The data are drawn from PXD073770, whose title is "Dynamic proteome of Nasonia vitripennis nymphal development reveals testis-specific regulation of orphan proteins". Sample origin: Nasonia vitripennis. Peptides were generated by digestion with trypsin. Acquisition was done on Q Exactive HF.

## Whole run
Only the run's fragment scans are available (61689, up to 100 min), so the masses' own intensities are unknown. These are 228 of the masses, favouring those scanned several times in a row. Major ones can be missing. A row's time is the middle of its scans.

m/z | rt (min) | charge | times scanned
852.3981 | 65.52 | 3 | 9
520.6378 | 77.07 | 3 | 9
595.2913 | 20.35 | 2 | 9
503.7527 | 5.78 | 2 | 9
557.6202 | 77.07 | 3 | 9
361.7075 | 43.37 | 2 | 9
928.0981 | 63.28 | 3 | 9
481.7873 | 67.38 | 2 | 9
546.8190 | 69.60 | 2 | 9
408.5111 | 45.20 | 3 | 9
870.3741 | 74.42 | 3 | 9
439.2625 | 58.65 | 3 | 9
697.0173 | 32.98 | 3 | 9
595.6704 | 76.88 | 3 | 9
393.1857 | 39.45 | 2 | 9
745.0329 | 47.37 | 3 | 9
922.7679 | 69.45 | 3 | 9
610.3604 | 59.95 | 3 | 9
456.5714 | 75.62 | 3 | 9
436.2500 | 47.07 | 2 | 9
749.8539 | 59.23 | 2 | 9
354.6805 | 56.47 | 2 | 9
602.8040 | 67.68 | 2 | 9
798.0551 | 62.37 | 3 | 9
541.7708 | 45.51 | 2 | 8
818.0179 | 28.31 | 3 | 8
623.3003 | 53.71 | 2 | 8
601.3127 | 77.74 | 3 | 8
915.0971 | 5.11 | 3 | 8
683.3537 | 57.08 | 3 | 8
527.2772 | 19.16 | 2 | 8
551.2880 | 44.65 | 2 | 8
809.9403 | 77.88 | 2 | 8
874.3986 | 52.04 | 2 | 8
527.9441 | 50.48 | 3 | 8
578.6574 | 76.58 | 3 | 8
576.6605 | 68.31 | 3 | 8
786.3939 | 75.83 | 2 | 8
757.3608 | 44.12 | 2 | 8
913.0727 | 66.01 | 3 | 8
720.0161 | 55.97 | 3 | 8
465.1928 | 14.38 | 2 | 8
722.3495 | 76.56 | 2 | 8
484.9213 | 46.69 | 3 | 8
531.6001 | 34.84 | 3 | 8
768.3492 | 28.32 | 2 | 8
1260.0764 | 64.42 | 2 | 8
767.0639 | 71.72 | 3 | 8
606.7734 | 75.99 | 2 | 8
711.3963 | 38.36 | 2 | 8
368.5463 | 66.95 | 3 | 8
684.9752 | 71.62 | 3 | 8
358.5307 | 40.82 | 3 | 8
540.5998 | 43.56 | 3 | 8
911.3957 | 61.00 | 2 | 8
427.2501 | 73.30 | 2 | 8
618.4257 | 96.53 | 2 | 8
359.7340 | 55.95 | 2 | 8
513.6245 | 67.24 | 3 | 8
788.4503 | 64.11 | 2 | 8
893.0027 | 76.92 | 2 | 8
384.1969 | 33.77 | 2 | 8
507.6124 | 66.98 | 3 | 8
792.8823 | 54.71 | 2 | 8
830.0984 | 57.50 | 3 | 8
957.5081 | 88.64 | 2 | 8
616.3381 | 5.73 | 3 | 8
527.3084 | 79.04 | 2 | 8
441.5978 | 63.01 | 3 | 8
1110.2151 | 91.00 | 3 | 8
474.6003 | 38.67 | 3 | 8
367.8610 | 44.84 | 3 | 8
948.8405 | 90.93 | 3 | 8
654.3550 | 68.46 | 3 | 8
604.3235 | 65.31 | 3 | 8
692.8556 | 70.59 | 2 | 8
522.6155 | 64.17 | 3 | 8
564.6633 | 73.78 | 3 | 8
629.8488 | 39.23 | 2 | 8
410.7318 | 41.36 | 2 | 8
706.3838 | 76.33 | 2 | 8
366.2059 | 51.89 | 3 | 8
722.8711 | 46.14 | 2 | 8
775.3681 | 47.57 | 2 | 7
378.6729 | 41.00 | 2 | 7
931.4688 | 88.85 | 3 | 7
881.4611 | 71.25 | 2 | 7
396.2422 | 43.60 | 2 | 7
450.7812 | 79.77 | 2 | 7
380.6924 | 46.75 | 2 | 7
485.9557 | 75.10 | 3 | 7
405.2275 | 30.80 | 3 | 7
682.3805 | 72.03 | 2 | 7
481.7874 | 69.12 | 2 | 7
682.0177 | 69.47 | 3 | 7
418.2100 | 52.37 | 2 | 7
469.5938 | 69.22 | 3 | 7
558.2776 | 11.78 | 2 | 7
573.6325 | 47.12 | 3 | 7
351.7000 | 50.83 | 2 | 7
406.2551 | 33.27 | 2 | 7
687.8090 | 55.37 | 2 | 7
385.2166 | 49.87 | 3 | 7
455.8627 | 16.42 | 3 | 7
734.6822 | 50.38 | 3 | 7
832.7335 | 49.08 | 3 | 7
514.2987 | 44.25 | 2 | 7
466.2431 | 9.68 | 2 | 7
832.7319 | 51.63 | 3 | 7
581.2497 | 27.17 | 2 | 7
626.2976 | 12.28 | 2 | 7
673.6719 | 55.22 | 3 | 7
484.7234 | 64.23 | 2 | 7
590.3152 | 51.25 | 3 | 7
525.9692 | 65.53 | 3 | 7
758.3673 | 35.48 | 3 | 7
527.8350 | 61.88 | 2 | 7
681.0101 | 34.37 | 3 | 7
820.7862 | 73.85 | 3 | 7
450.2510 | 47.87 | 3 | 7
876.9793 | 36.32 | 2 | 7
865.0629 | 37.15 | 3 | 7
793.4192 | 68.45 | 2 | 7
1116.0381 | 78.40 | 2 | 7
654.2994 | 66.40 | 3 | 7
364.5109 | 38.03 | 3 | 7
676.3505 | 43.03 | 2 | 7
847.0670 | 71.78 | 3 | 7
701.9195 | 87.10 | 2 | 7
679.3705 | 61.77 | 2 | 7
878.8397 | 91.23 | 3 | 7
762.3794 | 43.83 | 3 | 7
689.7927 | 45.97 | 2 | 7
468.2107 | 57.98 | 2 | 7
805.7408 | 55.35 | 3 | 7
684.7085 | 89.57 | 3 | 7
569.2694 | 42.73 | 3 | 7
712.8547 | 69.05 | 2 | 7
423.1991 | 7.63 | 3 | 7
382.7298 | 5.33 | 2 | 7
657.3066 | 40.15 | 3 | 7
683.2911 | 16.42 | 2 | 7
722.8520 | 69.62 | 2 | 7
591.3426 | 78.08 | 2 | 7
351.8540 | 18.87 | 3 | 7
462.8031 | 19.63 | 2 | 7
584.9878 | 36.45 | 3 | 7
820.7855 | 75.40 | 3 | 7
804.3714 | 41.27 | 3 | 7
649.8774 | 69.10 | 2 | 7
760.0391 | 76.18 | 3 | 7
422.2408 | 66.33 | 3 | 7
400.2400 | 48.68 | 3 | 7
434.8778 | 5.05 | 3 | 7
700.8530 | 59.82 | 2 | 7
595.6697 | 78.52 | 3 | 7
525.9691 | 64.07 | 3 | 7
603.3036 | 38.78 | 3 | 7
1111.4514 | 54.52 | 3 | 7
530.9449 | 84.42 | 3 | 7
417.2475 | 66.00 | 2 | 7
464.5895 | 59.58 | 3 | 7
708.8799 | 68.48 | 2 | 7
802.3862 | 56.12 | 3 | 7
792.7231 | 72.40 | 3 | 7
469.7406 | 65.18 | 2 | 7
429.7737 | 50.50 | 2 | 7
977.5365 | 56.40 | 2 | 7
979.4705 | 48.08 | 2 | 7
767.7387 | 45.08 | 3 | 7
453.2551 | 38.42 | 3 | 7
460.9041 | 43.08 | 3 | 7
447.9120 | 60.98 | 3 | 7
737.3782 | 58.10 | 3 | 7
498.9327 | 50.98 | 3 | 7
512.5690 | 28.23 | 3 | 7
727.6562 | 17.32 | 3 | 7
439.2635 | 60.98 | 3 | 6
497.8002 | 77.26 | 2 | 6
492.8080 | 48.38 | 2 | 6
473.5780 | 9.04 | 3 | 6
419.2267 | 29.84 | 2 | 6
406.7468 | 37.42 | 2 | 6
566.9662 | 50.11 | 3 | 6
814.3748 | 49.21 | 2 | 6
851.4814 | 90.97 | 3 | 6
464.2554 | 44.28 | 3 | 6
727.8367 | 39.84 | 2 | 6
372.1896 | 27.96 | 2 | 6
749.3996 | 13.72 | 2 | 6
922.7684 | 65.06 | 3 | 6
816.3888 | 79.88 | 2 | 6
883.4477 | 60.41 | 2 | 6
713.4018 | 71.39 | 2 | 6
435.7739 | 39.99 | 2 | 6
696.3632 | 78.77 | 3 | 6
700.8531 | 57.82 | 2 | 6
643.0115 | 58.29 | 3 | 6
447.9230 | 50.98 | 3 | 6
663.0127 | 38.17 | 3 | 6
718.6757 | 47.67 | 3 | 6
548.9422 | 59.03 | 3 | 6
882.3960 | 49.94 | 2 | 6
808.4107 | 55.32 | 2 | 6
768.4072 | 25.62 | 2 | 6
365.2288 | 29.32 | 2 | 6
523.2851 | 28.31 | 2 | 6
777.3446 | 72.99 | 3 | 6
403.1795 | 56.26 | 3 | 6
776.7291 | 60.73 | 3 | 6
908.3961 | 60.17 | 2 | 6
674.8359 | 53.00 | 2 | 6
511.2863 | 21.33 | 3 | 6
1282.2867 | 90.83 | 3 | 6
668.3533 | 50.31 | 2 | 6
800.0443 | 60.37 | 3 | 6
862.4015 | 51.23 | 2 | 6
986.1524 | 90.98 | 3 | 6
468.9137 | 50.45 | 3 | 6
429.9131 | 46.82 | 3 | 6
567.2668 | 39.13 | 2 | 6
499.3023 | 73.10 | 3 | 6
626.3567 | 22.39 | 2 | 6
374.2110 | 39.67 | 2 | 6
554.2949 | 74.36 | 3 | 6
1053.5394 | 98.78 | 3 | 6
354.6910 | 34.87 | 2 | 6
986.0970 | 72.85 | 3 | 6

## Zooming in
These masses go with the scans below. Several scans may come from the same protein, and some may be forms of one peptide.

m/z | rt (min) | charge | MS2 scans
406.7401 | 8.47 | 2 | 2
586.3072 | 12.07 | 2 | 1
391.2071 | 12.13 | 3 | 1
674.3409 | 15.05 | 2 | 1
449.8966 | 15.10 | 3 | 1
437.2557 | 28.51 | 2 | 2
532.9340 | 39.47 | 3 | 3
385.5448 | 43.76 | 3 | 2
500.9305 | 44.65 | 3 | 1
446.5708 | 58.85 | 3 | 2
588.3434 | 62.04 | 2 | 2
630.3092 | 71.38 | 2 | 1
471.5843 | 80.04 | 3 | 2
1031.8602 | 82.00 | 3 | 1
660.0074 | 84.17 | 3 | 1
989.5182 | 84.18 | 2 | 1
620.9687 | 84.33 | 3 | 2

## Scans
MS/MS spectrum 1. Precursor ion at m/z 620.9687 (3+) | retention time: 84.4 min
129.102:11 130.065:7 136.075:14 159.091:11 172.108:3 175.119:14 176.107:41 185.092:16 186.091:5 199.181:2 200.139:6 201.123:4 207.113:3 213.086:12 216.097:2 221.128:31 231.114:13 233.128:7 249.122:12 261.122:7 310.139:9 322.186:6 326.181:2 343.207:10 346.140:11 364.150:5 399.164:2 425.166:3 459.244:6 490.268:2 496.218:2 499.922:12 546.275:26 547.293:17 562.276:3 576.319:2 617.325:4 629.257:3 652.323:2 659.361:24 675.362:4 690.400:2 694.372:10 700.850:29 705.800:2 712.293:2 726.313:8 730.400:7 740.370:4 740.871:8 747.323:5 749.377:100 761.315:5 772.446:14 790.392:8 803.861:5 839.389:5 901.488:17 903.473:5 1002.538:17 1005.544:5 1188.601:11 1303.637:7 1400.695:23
Top candidate: FTDPPDWTEILSHFR [99%]
Source protein: ATP-binding cassette sub-family E member 1 (100124231, A0A7M7H9Z0)
Fragment assignments: 175.119 = y1 | 322.186 = y2 | 459.244 = y3 | 546.275 = y4 | 659.361 = y5 | 772.446 = y6 | 901.488 = y7 | 1002.538 = y8 | 1303.637 = y10 | 652.323 = y10 2+ | 1400.695 = y11 | 700.850 = y11 2+ | 749.377 = y12 2+ | 499.922 = y12 3+ | 249.122 = b2 | 364.150 = b3 | 740.370 = y12-H2O 2+ | 740.871 = y12-NH3 2+ | 231.114 = b2-H2O | 346.140 = b3-H2O | 221.128 = a2 | 185.092 = internal DP-CO | 201.123 = internal LS | 213.086 = internal DP | 310.139 = internal DPP | 399.164 = internal PDW | 425.166 = internal DPPD | 496.218 = internal PPDW | 629.257 = internal PDWTE | 726.313 = internal PPDWTE | 159.091 = immonium W

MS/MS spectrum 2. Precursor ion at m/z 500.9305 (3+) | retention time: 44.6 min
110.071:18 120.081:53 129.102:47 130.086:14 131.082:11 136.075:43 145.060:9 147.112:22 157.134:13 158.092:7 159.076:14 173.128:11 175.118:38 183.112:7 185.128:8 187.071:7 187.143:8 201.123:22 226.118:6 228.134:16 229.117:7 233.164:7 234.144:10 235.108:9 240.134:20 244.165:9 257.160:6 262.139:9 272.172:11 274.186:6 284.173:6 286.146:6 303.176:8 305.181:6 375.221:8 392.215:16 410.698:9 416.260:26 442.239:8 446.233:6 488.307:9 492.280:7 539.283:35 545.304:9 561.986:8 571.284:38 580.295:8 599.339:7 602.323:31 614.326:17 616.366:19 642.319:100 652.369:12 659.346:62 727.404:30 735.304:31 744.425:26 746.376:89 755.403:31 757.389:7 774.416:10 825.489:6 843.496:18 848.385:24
Top candidate: DRGIEALSGGELQR [99%]
Source protein: ATP-binding cassette sub-family E member 1 (100124231, A0A7M7H9Z0)
Fragment assignments: 175.118 = y1 | 303.176 = y2 | 416.260 = y3 | 545.304 = y4 | 602.323 = y5 | 659.346 = y6 | 746.376 = y7 | 442.239 = b4 | 571.284 = b5 | 286.146 = b5 2+ | 642.319 = b6 | 755.403 = b7 | 158.092 = y1-NH3 | 614.326 = a6 | 727.404 = a7

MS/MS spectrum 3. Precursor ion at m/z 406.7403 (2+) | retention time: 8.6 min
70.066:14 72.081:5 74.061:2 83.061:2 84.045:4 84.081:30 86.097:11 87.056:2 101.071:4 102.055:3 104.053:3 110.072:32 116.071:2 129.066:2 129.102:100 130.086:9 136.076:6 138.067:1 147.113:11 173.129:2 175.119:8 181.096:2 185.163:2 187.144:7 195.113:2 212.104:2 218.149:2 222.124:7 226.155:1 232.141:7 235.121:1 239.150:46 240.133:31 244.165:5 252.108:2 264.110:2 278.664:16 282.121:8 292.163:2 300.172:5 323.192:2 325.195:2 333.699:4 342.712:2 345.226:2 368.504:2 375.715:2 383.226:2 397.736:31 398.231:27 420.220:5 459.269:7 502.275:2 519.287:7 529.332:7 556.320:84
Top candidate: QKPNLGR [99%]
Source protein: ATP-binding cassette sub-family E member 1 (100124231, A0A7M7H9Z0)
Fragment assignments: 175.119 = y1 | 232.141 = y2 | 345.226 = y3 | 459.269 = y4 | 556.320 = y5 | 278.664 = y5 2+ | 342.712 = y6 2+ | 239.150 = b2-H2O | 240.133 = b2-NH3 | 101.071 = a1 | 397.736 = p-H2O 2+ | 398.231 = p-NH3 2+ | 212.104 = internal PN | 226.155 = internal KP | 70.066 = immonium P | 84.045 = immonium Q-NH3 | 84.081 = immonium K-NH3 | 86.097 = immonium L/I | 87.056 = immonium N

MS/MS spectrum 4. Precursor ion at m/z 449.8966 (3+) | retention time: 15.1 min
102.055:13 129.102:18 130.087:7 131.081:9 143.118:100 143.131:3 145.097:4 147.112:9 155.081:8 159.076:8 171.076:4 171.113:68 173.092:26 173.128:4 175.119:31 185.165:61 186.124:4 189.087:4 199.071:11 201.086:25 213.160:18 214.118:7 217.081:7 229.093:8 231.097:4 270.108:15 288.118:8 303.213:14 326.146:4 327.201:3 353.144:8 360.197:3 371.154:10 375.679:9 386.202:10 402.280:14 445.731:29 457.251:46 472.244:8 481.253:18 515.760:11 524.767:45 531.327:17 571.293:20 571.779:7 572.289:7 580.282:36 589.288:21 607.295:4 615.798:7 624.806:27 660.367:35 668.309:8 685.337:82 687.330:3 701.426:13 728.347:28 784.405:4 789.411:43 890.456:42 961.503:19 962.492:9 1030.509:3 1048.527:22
Top candidate: VAESATEEEVKR [99%]
Source protein: ATP-binding cassette sub-family E member 1 (100124231, A0A7M7H9Z0)
Fragment assignments: 175.119 = y1 | 303.213 = y2 | 402.280 = y3 | 531.327 = y4 | 660.367 = y5 | 789.411 = y6 | 890.456 = y7 | 445.731 = y7 2+ | 961.503 = y8 | 481.253 = y8 2+ | 1048.527 = y9 | 524.767 = y9 2+ | 589.288 = y10 2+ | 624.806 = y11 2+ | 171.113 = b2 | 386.202 = y6-H2O 2+ | 472.244 = y8-H2O 2+ | 1030.509 = y9-H2O | 515.760 = y9-H2O 2+ | 580.282 = y10-H2O 2+ | 615.798 = y11-H2O 2+ | 143.118 = a2 | 131.081 = internal SA-CO | 145.097 = internal AT-CO | 155.081 = internal AT-H2O | 159.076 = internal SA | 173.092 = internal AT | 189.087 = internal ES-CO | 199.071 = internal ES-H2O | 201.086 = internal AE | 217.081 = internal ES | 231.097 = internal TE | 270.108 = internal AES-H2O | 288.118 = internal AES | 102.055 = immonium E

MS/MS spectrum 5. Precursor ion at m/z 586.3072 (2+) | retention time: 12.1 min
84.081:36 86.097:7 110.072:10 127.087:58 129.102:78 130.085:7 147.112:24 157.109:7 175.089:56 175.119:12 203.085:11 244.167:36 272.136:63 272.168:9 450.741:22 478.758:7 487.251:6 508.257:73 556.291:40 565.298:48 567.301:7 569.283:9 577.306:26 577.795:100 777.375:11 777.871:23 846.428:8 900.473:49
Top candidate: RDPNNFRPR [95%]
Source protein: ATP-binding cassette sub-family E member 1 (100124231, A0A7M7H9Z0)
Fragment assignments: 175.119 = y1 | 272.168 = y2 | 900.473 = y7 | 450.741 = y7 2+ | 508.257 = y8 2+ | 272.136 = b2 | 157.109 = y1-H2O | 577.306 = p-H2O 2+ | 577.795 = p-NH3 2+

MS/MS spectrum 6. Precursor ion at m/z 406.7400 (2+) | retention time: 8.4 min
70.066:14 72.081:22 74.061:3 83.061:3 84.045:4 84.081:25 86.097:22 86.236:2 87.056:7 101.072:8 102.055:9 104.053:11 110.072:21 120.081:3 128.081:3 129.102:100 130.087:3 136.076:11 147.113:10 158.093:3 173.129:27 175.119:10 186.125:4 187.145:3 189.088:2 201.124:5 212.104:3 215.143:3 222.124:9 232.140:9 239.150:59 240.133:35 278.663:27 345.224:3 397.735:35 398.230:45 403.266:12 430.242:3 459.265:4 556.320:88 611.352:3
Same precursor as scan 3 and at about the same time. Recurring here: that scan's y1, y2, y3, y4, y5 and y5 2+.
Top candidate: QKPNLGR [98%]
Source protein: ATP-binding cassette sub-family E member 1 (100124231, A0A7M7H9Z0)
Fragment assignments: 175.119 = y1 | 232.140 = y2 | 345.224 = y3 | 459.265 = y4 | 556.320 = y5 | 278.663 = y5 2+ | 158.093 = y1-NH3 | 239.150 = b2-H2O | 240.133 = b2-NH3 | 101.072 = a1 | 397.735 = p-H2O 2+ | 398.230 = p-NH3 2+ | 212.104 = internal PN | 70.066 = immonium P | 84.045 = immonium Q-NH3 | 84.081 = immonium K-NH3 | 86.097 = immonium L/I | 87.056 = immonium N

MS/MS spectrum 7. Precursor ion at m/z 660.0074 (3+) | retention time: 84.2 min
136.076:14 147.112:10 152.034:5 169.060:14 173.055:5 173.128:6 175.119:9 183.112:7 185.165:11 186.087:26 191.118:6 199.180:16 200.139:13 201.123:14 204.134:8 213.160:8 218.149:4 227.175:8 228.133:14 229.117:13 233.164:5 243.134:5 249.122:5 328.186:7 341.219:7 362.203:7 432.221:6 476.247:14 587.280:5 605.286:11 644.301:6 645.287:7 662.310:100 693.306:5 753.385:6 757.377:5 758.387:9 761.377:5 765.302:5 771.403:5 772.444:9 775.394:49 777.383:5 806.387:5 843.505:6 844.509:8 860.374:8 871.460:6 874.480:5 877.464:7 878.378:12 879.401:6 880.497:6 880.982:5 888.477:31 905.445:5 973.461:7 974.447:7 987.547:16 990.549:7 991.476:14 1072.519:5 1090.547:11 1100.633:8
Top candidate: GQFTDSEILVLLGENGTGK [99%]
Source protein: ATP-binding cassette sub-family E member 1 (100124231, A0A7M7H9Z0)
Fragment assignments: 147.112 = y1 | 204.134 = y2 | 362.203 = y4 | 476.247 = y5 | 605.286 = y6 | 662.310 = y7 | 775.394 = y8 | 888.477 = y9 | 987.547 = y10 | 1100.633 = y11 | 186.087 = b2 | 765.302 = b7 | 878.378 = b8 | 991.476 = b9 | 1090.547 = b10 | 587.280 = y6-H2O | 644.301 = y7-H2O | 645.287 = y7-NH3 | 757.377 = y8-H2O | 871.460 = y9-NH3 | 169.060 = b2-NH3 | 860.374 = b8-H2O | 973.461 = b9-H2O | 974.447 = b9-NH3 | 1072.519 = b10-H2O | 185.165 = internal LV-CO | 199.180 = internal IL-CO | 213.160 = internal LV | 227.175 = internal IL | 243.134 = internal EI | 249.122 = internal FT

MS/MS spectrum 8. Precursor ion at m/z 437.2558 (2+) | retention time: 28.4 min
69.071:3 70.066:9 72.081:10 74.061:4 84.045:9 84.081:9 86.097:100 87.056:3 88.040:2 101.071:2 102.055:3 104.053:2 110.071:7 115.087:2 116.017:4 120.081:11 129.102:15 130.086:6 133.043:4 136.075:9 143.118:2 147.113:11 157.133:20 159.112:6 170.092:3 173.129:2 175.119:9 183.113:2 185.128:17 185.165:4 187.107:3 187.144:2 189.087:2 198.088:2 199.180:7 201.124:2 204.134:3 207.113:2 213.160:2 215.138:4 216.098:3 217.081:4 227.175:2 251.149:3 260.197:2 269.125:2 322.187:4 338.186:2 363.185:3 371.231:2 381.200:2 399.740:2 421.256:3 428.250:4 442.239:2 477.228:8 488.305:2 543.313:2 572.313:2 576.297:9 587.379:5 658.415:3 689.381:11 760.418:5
Top candidate: IAIVNTDK [99%]
Source protein: ATP-binding cassette sub-family E member 1 (100124231, A0A7M7H9Z0)
Fragment assignments: 147.113 = y1 | 363.185 = y3 | 477.228 = y4 | 576.297 = y5 | 689.381 = y6 | 760.418 = y7 | 185.128 = b2 | 129.102 = y1-H2O | 130.086 = y1-NH3 | 157.133 = a2 | 428.250 = p-H2O 2+ | 185.165 = internal IV-CO | 189.087 = internal TD-CO | 198.088 = internal NT-H2O | 213.160 = internal IV | 216.098 = internal NT | 217.081 = internal TD | 72.081 = immonium V | 74.061 = immonium T | 84.081 = immonium K-NH3 | 86.097 = immonium L/I | 87.056 = immonium N | 88.040 = immonium D

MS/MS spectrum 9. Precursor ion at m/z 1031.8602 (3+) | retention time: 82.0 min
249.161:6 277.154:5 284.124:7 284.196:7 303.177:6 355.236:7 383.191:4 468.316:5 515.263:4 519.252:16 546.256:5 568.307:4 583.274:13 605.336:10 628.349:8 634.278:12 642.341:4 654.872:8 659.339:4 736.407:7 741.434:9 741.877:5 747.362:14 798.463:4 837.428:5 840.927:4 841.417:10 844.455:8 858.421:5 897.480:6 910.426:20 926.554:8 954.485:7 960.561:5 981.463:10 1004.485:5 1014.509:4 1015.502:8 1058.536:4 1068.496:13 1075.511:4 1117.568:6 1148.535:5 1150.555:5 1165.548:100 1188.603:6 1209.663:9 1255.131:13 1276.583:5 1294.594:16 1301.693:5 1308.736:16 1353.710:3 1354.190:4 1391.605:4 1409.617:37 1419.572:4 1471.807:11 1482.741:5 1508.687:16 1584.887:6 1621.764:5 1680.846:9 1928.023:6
Top candidate: VALALC(cam)LGKPADVYLVDEPSAYLDSEQR at M+1 [99%]
Source protein: ATP-binding cassette sub-family E member 1 (100124231, A0A7M7H9Z0)
Fragment assignments: 303.177 = y2 | 519.252 = y4 | 634.278 = y5 | 747.362 = y6 | 910.426 = y7 | 981.463 = y8 | 1068.496 = y9 | 1165.548 = y10 | 583.274 = y10 2+ | 1294.594 = y11 | 1409.617 = y12 | 1508.687 = y13 | 1621.764 = y14 | 284.196 = b3 | 355.236 = b4 | 468.316 = b5 | 628.349 = b6 | 741.434 = b7 | 798.463 = b8 | 926.554 = b9 | 1209.663 = b12 | 605.336 = b12 2+ | 1308.736 = b13 | 654.872 = b13 2+ | 1471.807 = b14 | 736.407 = b14 2+ | 1584.887 = b15 | 1928.023 = b18 | 1148.535 = y10-NH3 | 1276.583 = y11-H2O | 1391.605 = y12-H2O | 1075.511 = y19-NH3 2+ | 249.161 = internal YL-CO | 277.154 = internal YL | 284.124 = internal PAD | 383.191 = internal PADV | 546.256 = internal PADVY | 659.339 = internal PADVYL

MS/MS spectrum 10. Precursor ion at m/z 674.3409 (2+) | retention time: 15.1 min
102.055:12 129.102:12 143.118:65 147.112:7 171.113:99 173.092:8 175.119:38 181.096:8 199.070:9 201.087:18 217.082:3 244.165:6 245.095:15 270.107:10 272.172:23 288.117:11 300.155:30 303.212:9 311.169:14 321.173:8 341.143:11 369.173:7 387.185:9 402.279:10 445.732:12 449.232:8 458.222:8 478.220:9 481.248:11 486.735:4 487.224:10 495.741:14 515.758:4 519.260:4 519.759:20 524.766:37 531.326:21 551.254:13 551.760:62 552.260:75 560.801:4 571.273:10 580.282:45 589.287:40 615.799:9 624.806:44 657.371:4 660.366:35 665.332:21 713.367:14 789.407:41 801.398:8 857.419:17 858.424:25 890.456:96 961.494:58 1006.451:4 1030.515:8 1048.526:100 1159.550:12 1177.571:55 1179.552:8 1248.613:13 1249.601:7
The same neutral mass as scan 4, in a different charge state and at about the same time. Recurring here: that scan's y7, y7 2+, y8, y8 2+, y9, y9 2+, y10 2+ and y11 2+.
Top candidate: VAESATEEEVKR [99%]
Source protein: ATP-binding cassette sub-family E member 1 (100124231, A0A7M7H9Z0)
Fragment assignments: 175.119 = y1 | 303.212 = y2 | 402.279 = y3 | 531.326 = y4 | 660.366 = y5 | 789.407 = y6 | 890.456 = y7 | 445.732 = y7 2+ | 961.494 = y8 | 481.248 = y8 2+ | 1048.526 = y9 | 524.766 = y9 2+ | 1177.571 = y10 | 589.287 = y10 2+ | 1248.613 = y11 | 624.806 = y11 2+ | 171.113 = b2 | 300.155 = b3 | 387.185 = b4 | 458.222 = b5 | 1030.515 = y9-H2O | 515.758 = y9-H2O 2+ | 1159.550 = y10-H2O | 580.282 = y10-H2O 2+ | 615.799 = y11-H2O 2+ | 369.173 = b4-H2O | 143.118 = a2 | 665.332 = p-H2O 2+ | 173.092 = internal AT | 199.070 = internal ES-H2O | 201.087 = internal AE | 217.082 = internal ES | 270.107 = internal AES-H2O | 288.117 = internal AES | 102.055 = immonium E

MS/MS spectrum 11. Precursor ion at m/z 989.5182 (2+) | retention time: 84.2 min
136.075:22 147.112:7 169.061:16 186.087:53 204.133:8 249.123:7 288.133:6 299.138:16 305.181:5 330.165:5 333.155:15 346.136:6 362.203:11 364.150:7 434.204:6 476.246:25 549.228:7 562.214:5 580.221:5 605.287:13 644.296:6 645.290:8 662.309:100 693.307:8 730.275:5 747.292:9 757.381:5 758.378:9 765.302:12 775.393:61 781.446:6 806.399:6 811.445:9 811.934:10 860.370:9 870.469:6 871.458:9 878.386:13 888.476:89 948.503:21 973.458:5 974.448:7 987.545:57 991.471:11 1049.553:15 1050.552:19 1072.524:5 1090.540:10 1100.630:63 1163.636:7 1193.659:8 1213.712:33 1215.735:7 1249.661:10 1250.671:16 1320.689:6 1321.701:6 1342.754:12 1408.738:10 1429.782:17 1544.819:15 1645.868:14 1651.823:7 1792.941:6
The same neutral mass as scan 7, in a different charge state and at about the same time. Recurring here: that scan's y4, y5, y6, y7, y8, y9, y10 and y11.
Top candidate: GQFTDSEILVLLGENGTGK [90%]
Source protein: ATP-binding cassette sub-family E member 1 (100124231, A0A7M7H9Z0)
Fragment assignments: 147.112 = y1 | 204.133 = y2 | 305.181 = y3 | 362.203 = y4 | 476.246 = y5 | 605.287 = y6 | 662.309 = y7 | 775.393 = y8 | 888.476 = y9 | 987.545 = y10 | 1100.630 = y11 | 1213.712 = y12 | 1342.754 = y13 | 1429.782 = y14 | 1544.819 = y15 | 1645.868 = y16 | 1792.941 = y17 | 186.087 = b2 | 333.155 = b3 | 434.204 = b4 | 549.228 = b5 | 765.302 = b7 | 878.386 = b8 | 991.471 = b9 | 1090.540 = b10 | 644.296 = y7-H2O | 757.381 = y8-H2O | 870.469 = y9-H2O | 871.458 = y9-NH3 | 169.061 = b2-NH3 | 747.292 = b7-H2O | 860.370 = b8-H2O | 973.458 = b9-H2O | 974.448 = b9-NH3 | 1072.524 = b10-H2O | 249.123 = internal FT | 330.165 = internal SEI | 346.136 = internal FTD-H2O | 364.150 = internal FTD

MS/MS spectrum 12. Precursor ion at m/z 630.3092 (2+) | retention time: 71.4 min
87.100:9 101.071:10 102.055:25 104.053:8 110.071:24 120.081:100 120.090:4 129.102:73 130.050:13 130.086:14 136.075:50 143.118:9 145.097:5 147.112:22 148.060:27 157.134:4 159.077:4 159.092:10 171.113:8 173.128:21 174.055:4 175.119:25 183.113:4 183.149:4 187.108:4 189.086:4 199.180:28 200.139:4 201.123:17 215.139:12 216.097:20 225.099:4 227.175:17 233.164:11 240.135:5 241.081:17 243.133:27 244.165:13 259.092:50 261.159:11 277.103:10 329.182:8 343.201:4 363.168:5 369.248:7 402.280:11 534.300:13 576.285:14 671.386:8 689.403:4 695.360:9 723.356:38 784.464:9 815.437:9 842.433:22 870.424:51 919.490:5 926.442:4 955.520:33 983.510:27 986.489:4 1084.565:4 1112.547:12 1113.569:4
Top candidate: RAGQYFFLEE [99%]
Source protein: ATP-binding cassette sub-family E member 1 (100124231, A0A7M7H9Z0)
Fragment assignments: 148.060 = y1 | 277.103 = y2 | 576.285 = b5 | 723.356 = b6 | 870.424 = b7 | 983.510 = b8 | 1112.547 = b9 | 130.050 = y1-H2O | 259.092 = y2-H2O | 695.360 = a6 | 842.433 = a7 | 101.071 = immonium Q | 102.055 = immonium E | 120.081 = immonium F | 136.075 = immonium Y

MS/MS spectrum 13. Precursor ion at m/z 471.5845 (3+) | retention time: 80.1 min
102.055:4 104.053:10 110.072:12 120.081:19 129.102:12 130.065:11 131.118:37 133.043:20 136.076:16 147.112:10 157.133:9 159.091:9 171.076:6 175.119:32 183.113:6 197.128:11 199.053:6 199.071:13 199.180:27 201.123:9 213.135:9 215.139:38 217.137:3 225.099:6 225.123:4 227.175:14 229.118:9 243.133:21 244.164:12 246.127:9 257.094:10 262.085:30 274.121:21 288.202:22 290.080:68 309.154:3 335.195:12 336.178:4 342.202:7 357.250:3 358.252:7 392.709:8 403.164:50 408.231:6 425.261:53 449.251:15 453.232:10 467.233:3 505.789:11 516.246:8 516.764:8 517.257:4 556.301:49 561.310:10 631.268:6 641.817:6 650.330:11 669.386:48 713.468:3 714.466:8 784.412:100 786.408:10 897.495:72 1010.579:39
Top candidate: IC(cam)ELLDLMHIR [99%]
Source protein: ATP-binding cassette sub-family E member 1 (100124231, A0A7M7H9Z0)
Fragment assignments: 175.119 = y1 | 288.202 = y2 | 425.261 = y3 | 213.135 = y3 2+ | 556.301 = y4 | 669.386 = y5 | 335.195 = y5 2+ | 784.412 = y6 | 392.709 = y6 2+ | 897.495 = y7 | 449.251 = y7 2+ | 1010.579 = y8 | 505.789 = y8 2+ | 650.330 = y10 2+ | 274.121 = b2 | 403.164 = b3 | 516.246 = b4 | 408.231 = y3-NH3 | 561.310 = y9-H2O 2+ | 641.817 = y10-NH3 2+ | 246.127 = a2 | 199.180 = internal LL-CO | 201.123 = internal LD-CO | 215.139 = internal EL-CO | 225.123 = internal EL-H2O | 227.175 = internal LL | 229.118 = internal LD | 243.133 = internal EL | 262.085 = internal C(cam)E-CO | 290.080 = internal C(cam)E | 342.202 = internal LLD | 102.055 = immonium E | 104.053 = immonium M | 110.072 = immonium H | 133.043 = immonium C(cam)

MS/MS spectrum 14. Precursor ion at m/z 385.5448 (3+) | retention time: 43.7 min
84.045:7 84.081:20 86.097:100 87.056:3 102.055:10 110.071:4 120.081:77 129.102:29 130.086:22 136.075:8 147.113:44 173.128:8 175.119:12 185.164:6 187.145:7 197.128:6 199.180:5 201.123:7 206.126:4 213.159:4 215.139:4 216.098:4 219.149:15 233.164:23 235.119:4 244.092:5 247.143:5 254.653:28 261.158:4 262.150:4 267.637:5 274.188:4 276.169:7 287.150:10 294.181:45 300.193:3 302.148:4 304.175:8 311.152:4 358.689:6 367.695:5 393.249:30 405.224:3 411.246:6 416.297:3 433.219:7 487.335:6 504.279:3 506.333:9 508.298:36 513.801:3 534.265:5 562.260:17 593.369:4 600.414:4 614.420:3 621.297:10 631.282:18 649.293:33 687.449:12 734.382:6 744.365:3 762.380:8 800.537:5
Top candidate: FREESLVFK [99%]
Source protein: ATP-binding cassette sub-family E member 1 (100124231, A0A7M7H9Z0)
Fragment assignments: 147.113 = y1 | 294.181 = y2 | 393.249 = y3 | 197.128 = y3 2+ | 506.333 = y4 | 593.369 = y5 | 504.279 = y8 2+ | 304.175 = b2 | 433.219 = b3 | 562.260 = b4 | 649.293 = b5 | 762.380 = b6 | 129.102 = y1-H2O | 130.086 = y1-NH3 | 276.169 = y2-H2O | 287.150 = b2-NH3 | 631.282 = b5-H2O | 744.365 = b6-H2O | 405.224 = a3 | 534.265 = a4 | 621.297 = a5 | 734.382 = a6 | 173.128 = internal SL-CO | 185.164 = internal LV-CO | 201.123 = internal SL | 213.159 = internal LV | 219.149 = internal VF-CO | 247.143 = internal VF | 300.193 = internal SLV | 84.045 = immonium E-H2O | 84.081 = immonium K-NH3 | 86.097 = immonium L/I | 102.055 = immonium E | 120.081 = immonium F
Another precursor seems to contribute: INELSLAIKR (3+), giving 175.119 = y1 | 416.297 = y3 | 487.335 = y4 | 600.414 = y5 | 687.449 = y6 | 800.537 = y7

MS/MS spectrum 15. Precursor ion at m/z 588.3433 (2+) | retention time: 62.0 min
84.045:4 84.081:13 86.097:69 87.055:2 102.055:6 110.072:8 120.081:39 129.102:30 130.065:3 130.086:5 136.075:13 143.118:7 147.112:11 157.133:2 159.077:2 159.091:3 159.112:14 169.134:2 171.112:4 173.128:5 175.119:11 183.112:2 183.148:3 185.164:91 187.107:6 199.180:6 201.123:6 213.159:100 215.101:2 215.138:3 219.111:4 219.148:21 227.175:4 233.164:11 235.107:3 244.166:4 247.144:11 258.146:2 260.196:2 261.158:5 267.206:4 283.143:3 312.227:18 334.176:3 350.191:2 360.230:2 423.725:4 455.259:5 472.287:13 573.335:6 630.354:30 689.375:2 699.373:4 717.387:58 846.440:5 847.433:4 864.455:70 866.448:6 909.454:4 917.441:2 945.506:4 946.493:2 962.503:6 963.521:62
Top candidate: VIVFSGTPSLR [99%]
Source protein: ATP-binding cassette sub-family E member 1 (100124231, A0A7M7H9Z0)
Fragment assignments: 175.119 = y1 | 472.287 = y4 | 573.335 = y5 | 630.354 = y6 | 717.387 = y7 | 864.455 = y8 | 963.521 = y9 | 213.159 = b2 | 312.227 = b3 | 455.259 = y4-NH3 | 699.373 = y7-H2O | 350.191 = y7-H2O 2+ | 846.440 = y8-H2O | 847.433 = y8-NH3 | 423.725 = y8-H2O 2+ | 945.506 = y9-H2O | 946.493 = y9-NH3 | 185.164 = a2 | 159.077 = internal GT | 173.128 = internal SL-CO | 183.112 = internal SL-H2O | 201.123 = internal SL | 219.148 = internal VF-CO | 235.107 = internal FS | 247.144 = internal VF | 334.176 = internal VFS | 360.230 = internal IVF | 86.097 = immonium L/I | 120.081 = immonium F

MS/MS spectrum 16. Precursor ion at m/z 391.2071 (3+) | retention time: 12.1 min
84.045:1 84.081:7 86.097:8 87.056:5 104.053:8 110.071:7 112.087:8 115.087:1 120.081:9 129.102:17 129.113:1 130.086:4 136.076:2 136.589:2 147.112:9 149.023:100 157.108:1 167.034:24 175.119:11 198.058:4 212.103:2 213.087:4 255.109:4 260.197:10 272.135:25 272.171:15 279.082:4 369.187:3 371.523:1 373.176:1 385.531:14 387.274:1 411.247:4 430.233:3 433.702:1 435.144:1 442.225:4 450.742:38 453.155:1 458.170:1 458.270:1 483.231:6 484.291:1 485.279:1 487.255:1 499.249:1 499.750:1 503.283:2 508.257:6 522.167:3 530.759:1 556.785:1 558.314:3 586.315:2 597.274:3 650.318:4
The same neutral mass as scan 5, at another charge and at about the same time. Recurring here: that scan's b2, y1, y2, y7 2+ and y8 2+.
Top candidate: RDPNNFRPR [99%]
Source protein: ATP-binding cassette sub-family E member 1 (100124231, A0A7M7H9Z0)
Fragment assignments: 175.119 = y1 | 272.171 = y2 | 136.589 = y2 2+ | 450.742 = y7 2+ | 508.257 = y8 2+ | 272.135 = b2 | 369.187 = b3 | 483.231 = b4 | 597.274 = b5 | 499.249 = b8 2+ | 157.108 = y1-H2O | 411.247 = y3-NH3 | 558.314 = y4-NH3 | 442.225 = y7-NH3 2+ | 255.109 = b2-NH3 | 129.113 = a1 | 385.531 = p-NH3 3+ | 87.056 = immonium N | 112.087 = immonium R-NH3 | 120.081 = immonium F | 499.750 = b8 2+ M+1

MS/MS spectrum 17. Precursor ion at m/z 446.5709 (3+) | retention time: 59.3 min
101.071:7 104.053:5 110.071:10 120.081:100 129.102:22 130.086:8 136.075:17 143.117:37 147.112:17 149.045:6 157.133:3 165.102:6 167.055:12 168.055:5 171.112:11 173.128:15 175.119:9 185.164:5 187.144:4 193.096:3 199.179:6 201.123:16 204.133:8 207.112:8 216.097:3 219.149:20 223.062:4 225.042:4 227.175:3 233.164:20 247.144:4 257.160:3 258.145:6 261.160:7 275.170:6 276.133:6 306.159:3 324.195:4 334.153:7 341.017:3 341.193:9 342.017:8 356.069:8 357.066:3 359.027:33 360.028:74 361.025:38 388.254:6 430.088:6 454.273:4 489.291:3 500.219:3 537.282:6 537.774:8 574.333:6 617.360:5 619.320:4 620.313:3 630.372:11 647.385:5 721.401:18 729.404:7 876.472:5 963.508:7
Top candidate: VFQSFFQLHGK [99%]
Source protein: FACT complex subunit SSRP1 (A0A7M7PY79)
Fragment assignments: 147.112 = y1 | 204.133 = y2 | 341.193 = y3 | 454.273 = y4 | 729.404 = y6 | 876.472 = y7 | 963.508 = y8 | 247.144 = b2 | 129.102 = y1-H2O | 130.086 = y1-NH3 | 537.282 = y9-H2O 2+ | 537.774 = y9-NH3 2+ | 219.149 = a2 | 101.071 = immonium Q | 110.071 = immonium H | 120.081 = immonium F

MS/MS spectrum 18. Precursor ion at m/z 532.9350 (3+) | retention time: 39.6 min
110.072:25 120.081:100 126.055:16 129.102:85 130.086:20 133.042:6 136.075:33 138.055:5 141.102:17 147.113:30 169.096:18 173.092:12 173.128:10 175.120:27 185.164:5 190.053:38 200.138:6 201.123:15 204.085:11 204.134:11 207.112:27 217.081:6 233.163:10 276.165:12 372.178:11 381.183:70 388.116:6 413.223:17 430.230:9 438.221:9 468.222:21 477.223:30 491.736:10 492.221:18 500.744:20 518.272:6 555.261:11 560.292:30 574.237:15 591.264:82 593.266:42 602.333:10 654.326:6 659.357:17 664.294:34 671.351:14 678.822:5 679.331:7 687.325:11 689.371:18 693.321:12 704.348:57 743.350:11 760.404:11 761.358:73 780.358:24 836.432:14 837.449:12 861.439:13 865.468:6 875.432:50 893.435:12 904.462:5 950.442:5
Top candidate: TAAHSPQSLLNGMNR [99%]
Source protein: ATP-binding cassette sub-family E member 1 (100124231, A0A7M7H9Z0)
Fragment assignments: 175.120 = y1 | 477.223 = y4 | 591.264 = y5 | 704.348 = y6 | 904.462 = y8 | 173.092 = b2 | 381.183 = b4 | 468.222 = b5 | 693.321 = b7 | 780.358 = b8 | 893.435 = b9 | 574.237 = y5-NH3 | 687.325 = y6-NH3 | 875.432 = b9-H2O | 438.221 = b9-H2O 2+ | 110.072 = immonium H
Another precursor seems to contribute: M(ox)KLNVSFPATGC(cam)QK (3+), giving 147.113 = y1 | 492.221 = y4 | 593.266 = y5 | 602.333 = b5 | 761.358 = y7 | 836.432 = b7

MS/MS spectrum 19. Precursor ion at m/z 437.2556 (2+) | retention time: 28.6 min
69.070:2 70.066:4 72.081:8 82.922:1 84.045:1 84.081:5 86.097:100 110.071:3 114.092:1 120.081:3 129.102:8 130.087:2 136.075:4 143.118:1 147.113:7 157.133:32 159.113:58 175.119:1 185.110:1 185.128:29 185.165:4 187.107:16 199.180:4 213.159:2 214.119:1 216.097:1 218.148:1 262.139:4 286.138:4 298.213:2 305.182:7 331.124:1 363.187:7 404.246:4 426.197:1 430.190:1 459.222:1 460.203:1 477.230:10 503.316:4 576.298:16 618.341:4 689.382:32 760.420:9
Same precursor as scan 8 and at about the same time. Shared peaks include scan 8's b2, y1, y3, y4, y5, y6 and y7.
Top candidate: IAIVNTDK [99%]
Source protein: ATP-binding cassette sub-family E member 1 (100124231, A0A7M7H9Z0)
Fragment assignments: 147.113 = y1 | 262.139 = y2 | 363.187 = y3 | 477.230 = y4 | 576.298 = y5 | 689.382 = y6 | 760.420 = y7 | 185.128 = b2 | 298.213 = b3 | 129.102 = y1-H2O | 130.087 = y1-NH3 | 459.222 = y4-H2O | 460.203 = y4-NH3 | 157.133 = a2 | 185.165 = internal IV-CO | 213.159 = internal IV | 214.119 = internal VN | 216.097 = internal NT | 331.124 = internal NTD | 430.190 = internal VNTD | 72.081 = immonium V | 84.081 = immonium K-NH3 | 86.097 = immonium L/I

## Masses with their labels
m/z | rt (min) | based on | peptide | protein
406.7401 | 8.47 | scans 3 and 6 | QKPNLGR | ATP-binding cassette sub-family E member 1 (A0A7M7H9Z0)
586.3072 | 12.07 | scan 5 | RDPNNFRPR | ATP-binding cassette sub-family E member 1 (A0A7M7H9Z0)
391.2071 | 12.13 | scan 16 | RDPNNFRPR | ATP-binding cassette sub-family E member 1 (A0A7M7H9Z0)
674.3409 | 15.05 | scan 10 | VAESATEEEVKR | ATP-binding cassette sub-family E member 1 (A0A7M7H9Z0)
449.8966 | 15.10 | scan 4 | VAESATEEEVKR | ATP-binding cassette sub-family E member 1 (A0A7M7H9Z0)
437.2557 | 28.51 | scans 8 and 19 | IAIVNTDK | ATP-binding cassette sub-family E member 1 (A0A7M7H9Z0)
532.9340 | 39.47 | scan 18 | TAAHSPQSLLNGMNR | ATP-binding cassette sub-family E member 1 (A0A7M7H9Z0)
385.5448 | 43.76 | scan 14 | FREESLVFK | ATP-binding cassette sub-family E member 1 (A0A7M7H9Z0)
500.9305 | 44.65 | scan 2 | DRGIEALSGGELQR | ATP-binding cassette sub-family E member 1 (A0A7M7H9Z0)
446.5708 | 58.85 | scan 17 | VFQSFFQLHGK | FACT complex subunit SSRP1 (A0A7M7PY79)
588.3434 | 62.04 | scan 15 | VIVFSGTPSLR | ATP-binding cassette sub-family E member 1 (A0A7M7H9Z0)
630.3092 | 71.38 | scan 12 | RAGQYFFLEE | ATP-binding cassette sub-family E member 1 (A0A7M7H9Z0)
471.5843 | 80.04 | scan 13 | IC(cam)ELLDLMHIR | ATP-binding cassette sub-family E member 1 (A0A7M7H9Z0)
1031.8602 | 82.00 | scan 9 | VALALC(cam)LGKPADVYLVDEPSAYLDSEQR at M+1 | ATP-binding cassette sub-family E member 1 (A0A7M7H9Z0)
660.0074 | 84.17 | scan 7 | GQFTDSEILVLLGENGTGK | ATP-binding cassette sub-family E member 1 (A0A7M7H9Z0)
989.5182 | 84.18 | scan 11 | GQFTDSEILVLLGENGTGK | ATP-binding cassette sub-family E member 1 (A0A7M7H9Z0)
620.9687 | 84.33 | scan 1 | FTDPPDWTEILSHFR | ATP-binding cassette sub-family E member 1 (A0A7M7H9Z0)

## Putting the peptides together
- Scans 1, 2, 3, 4, 5, 6, 7, 8, 9, 10, 11, 12, 13, 14, 15, 16, 18 and 19: 13 peptides of ATP-binding cassette sub-family E member 1 (100124231, A0A7M7H9Z0). These scans cover residues 16-23, 135-156, 208-232, 332-352, 375-393, 479-506, 541-566, 577-585 and 599-608 of its 608 residues.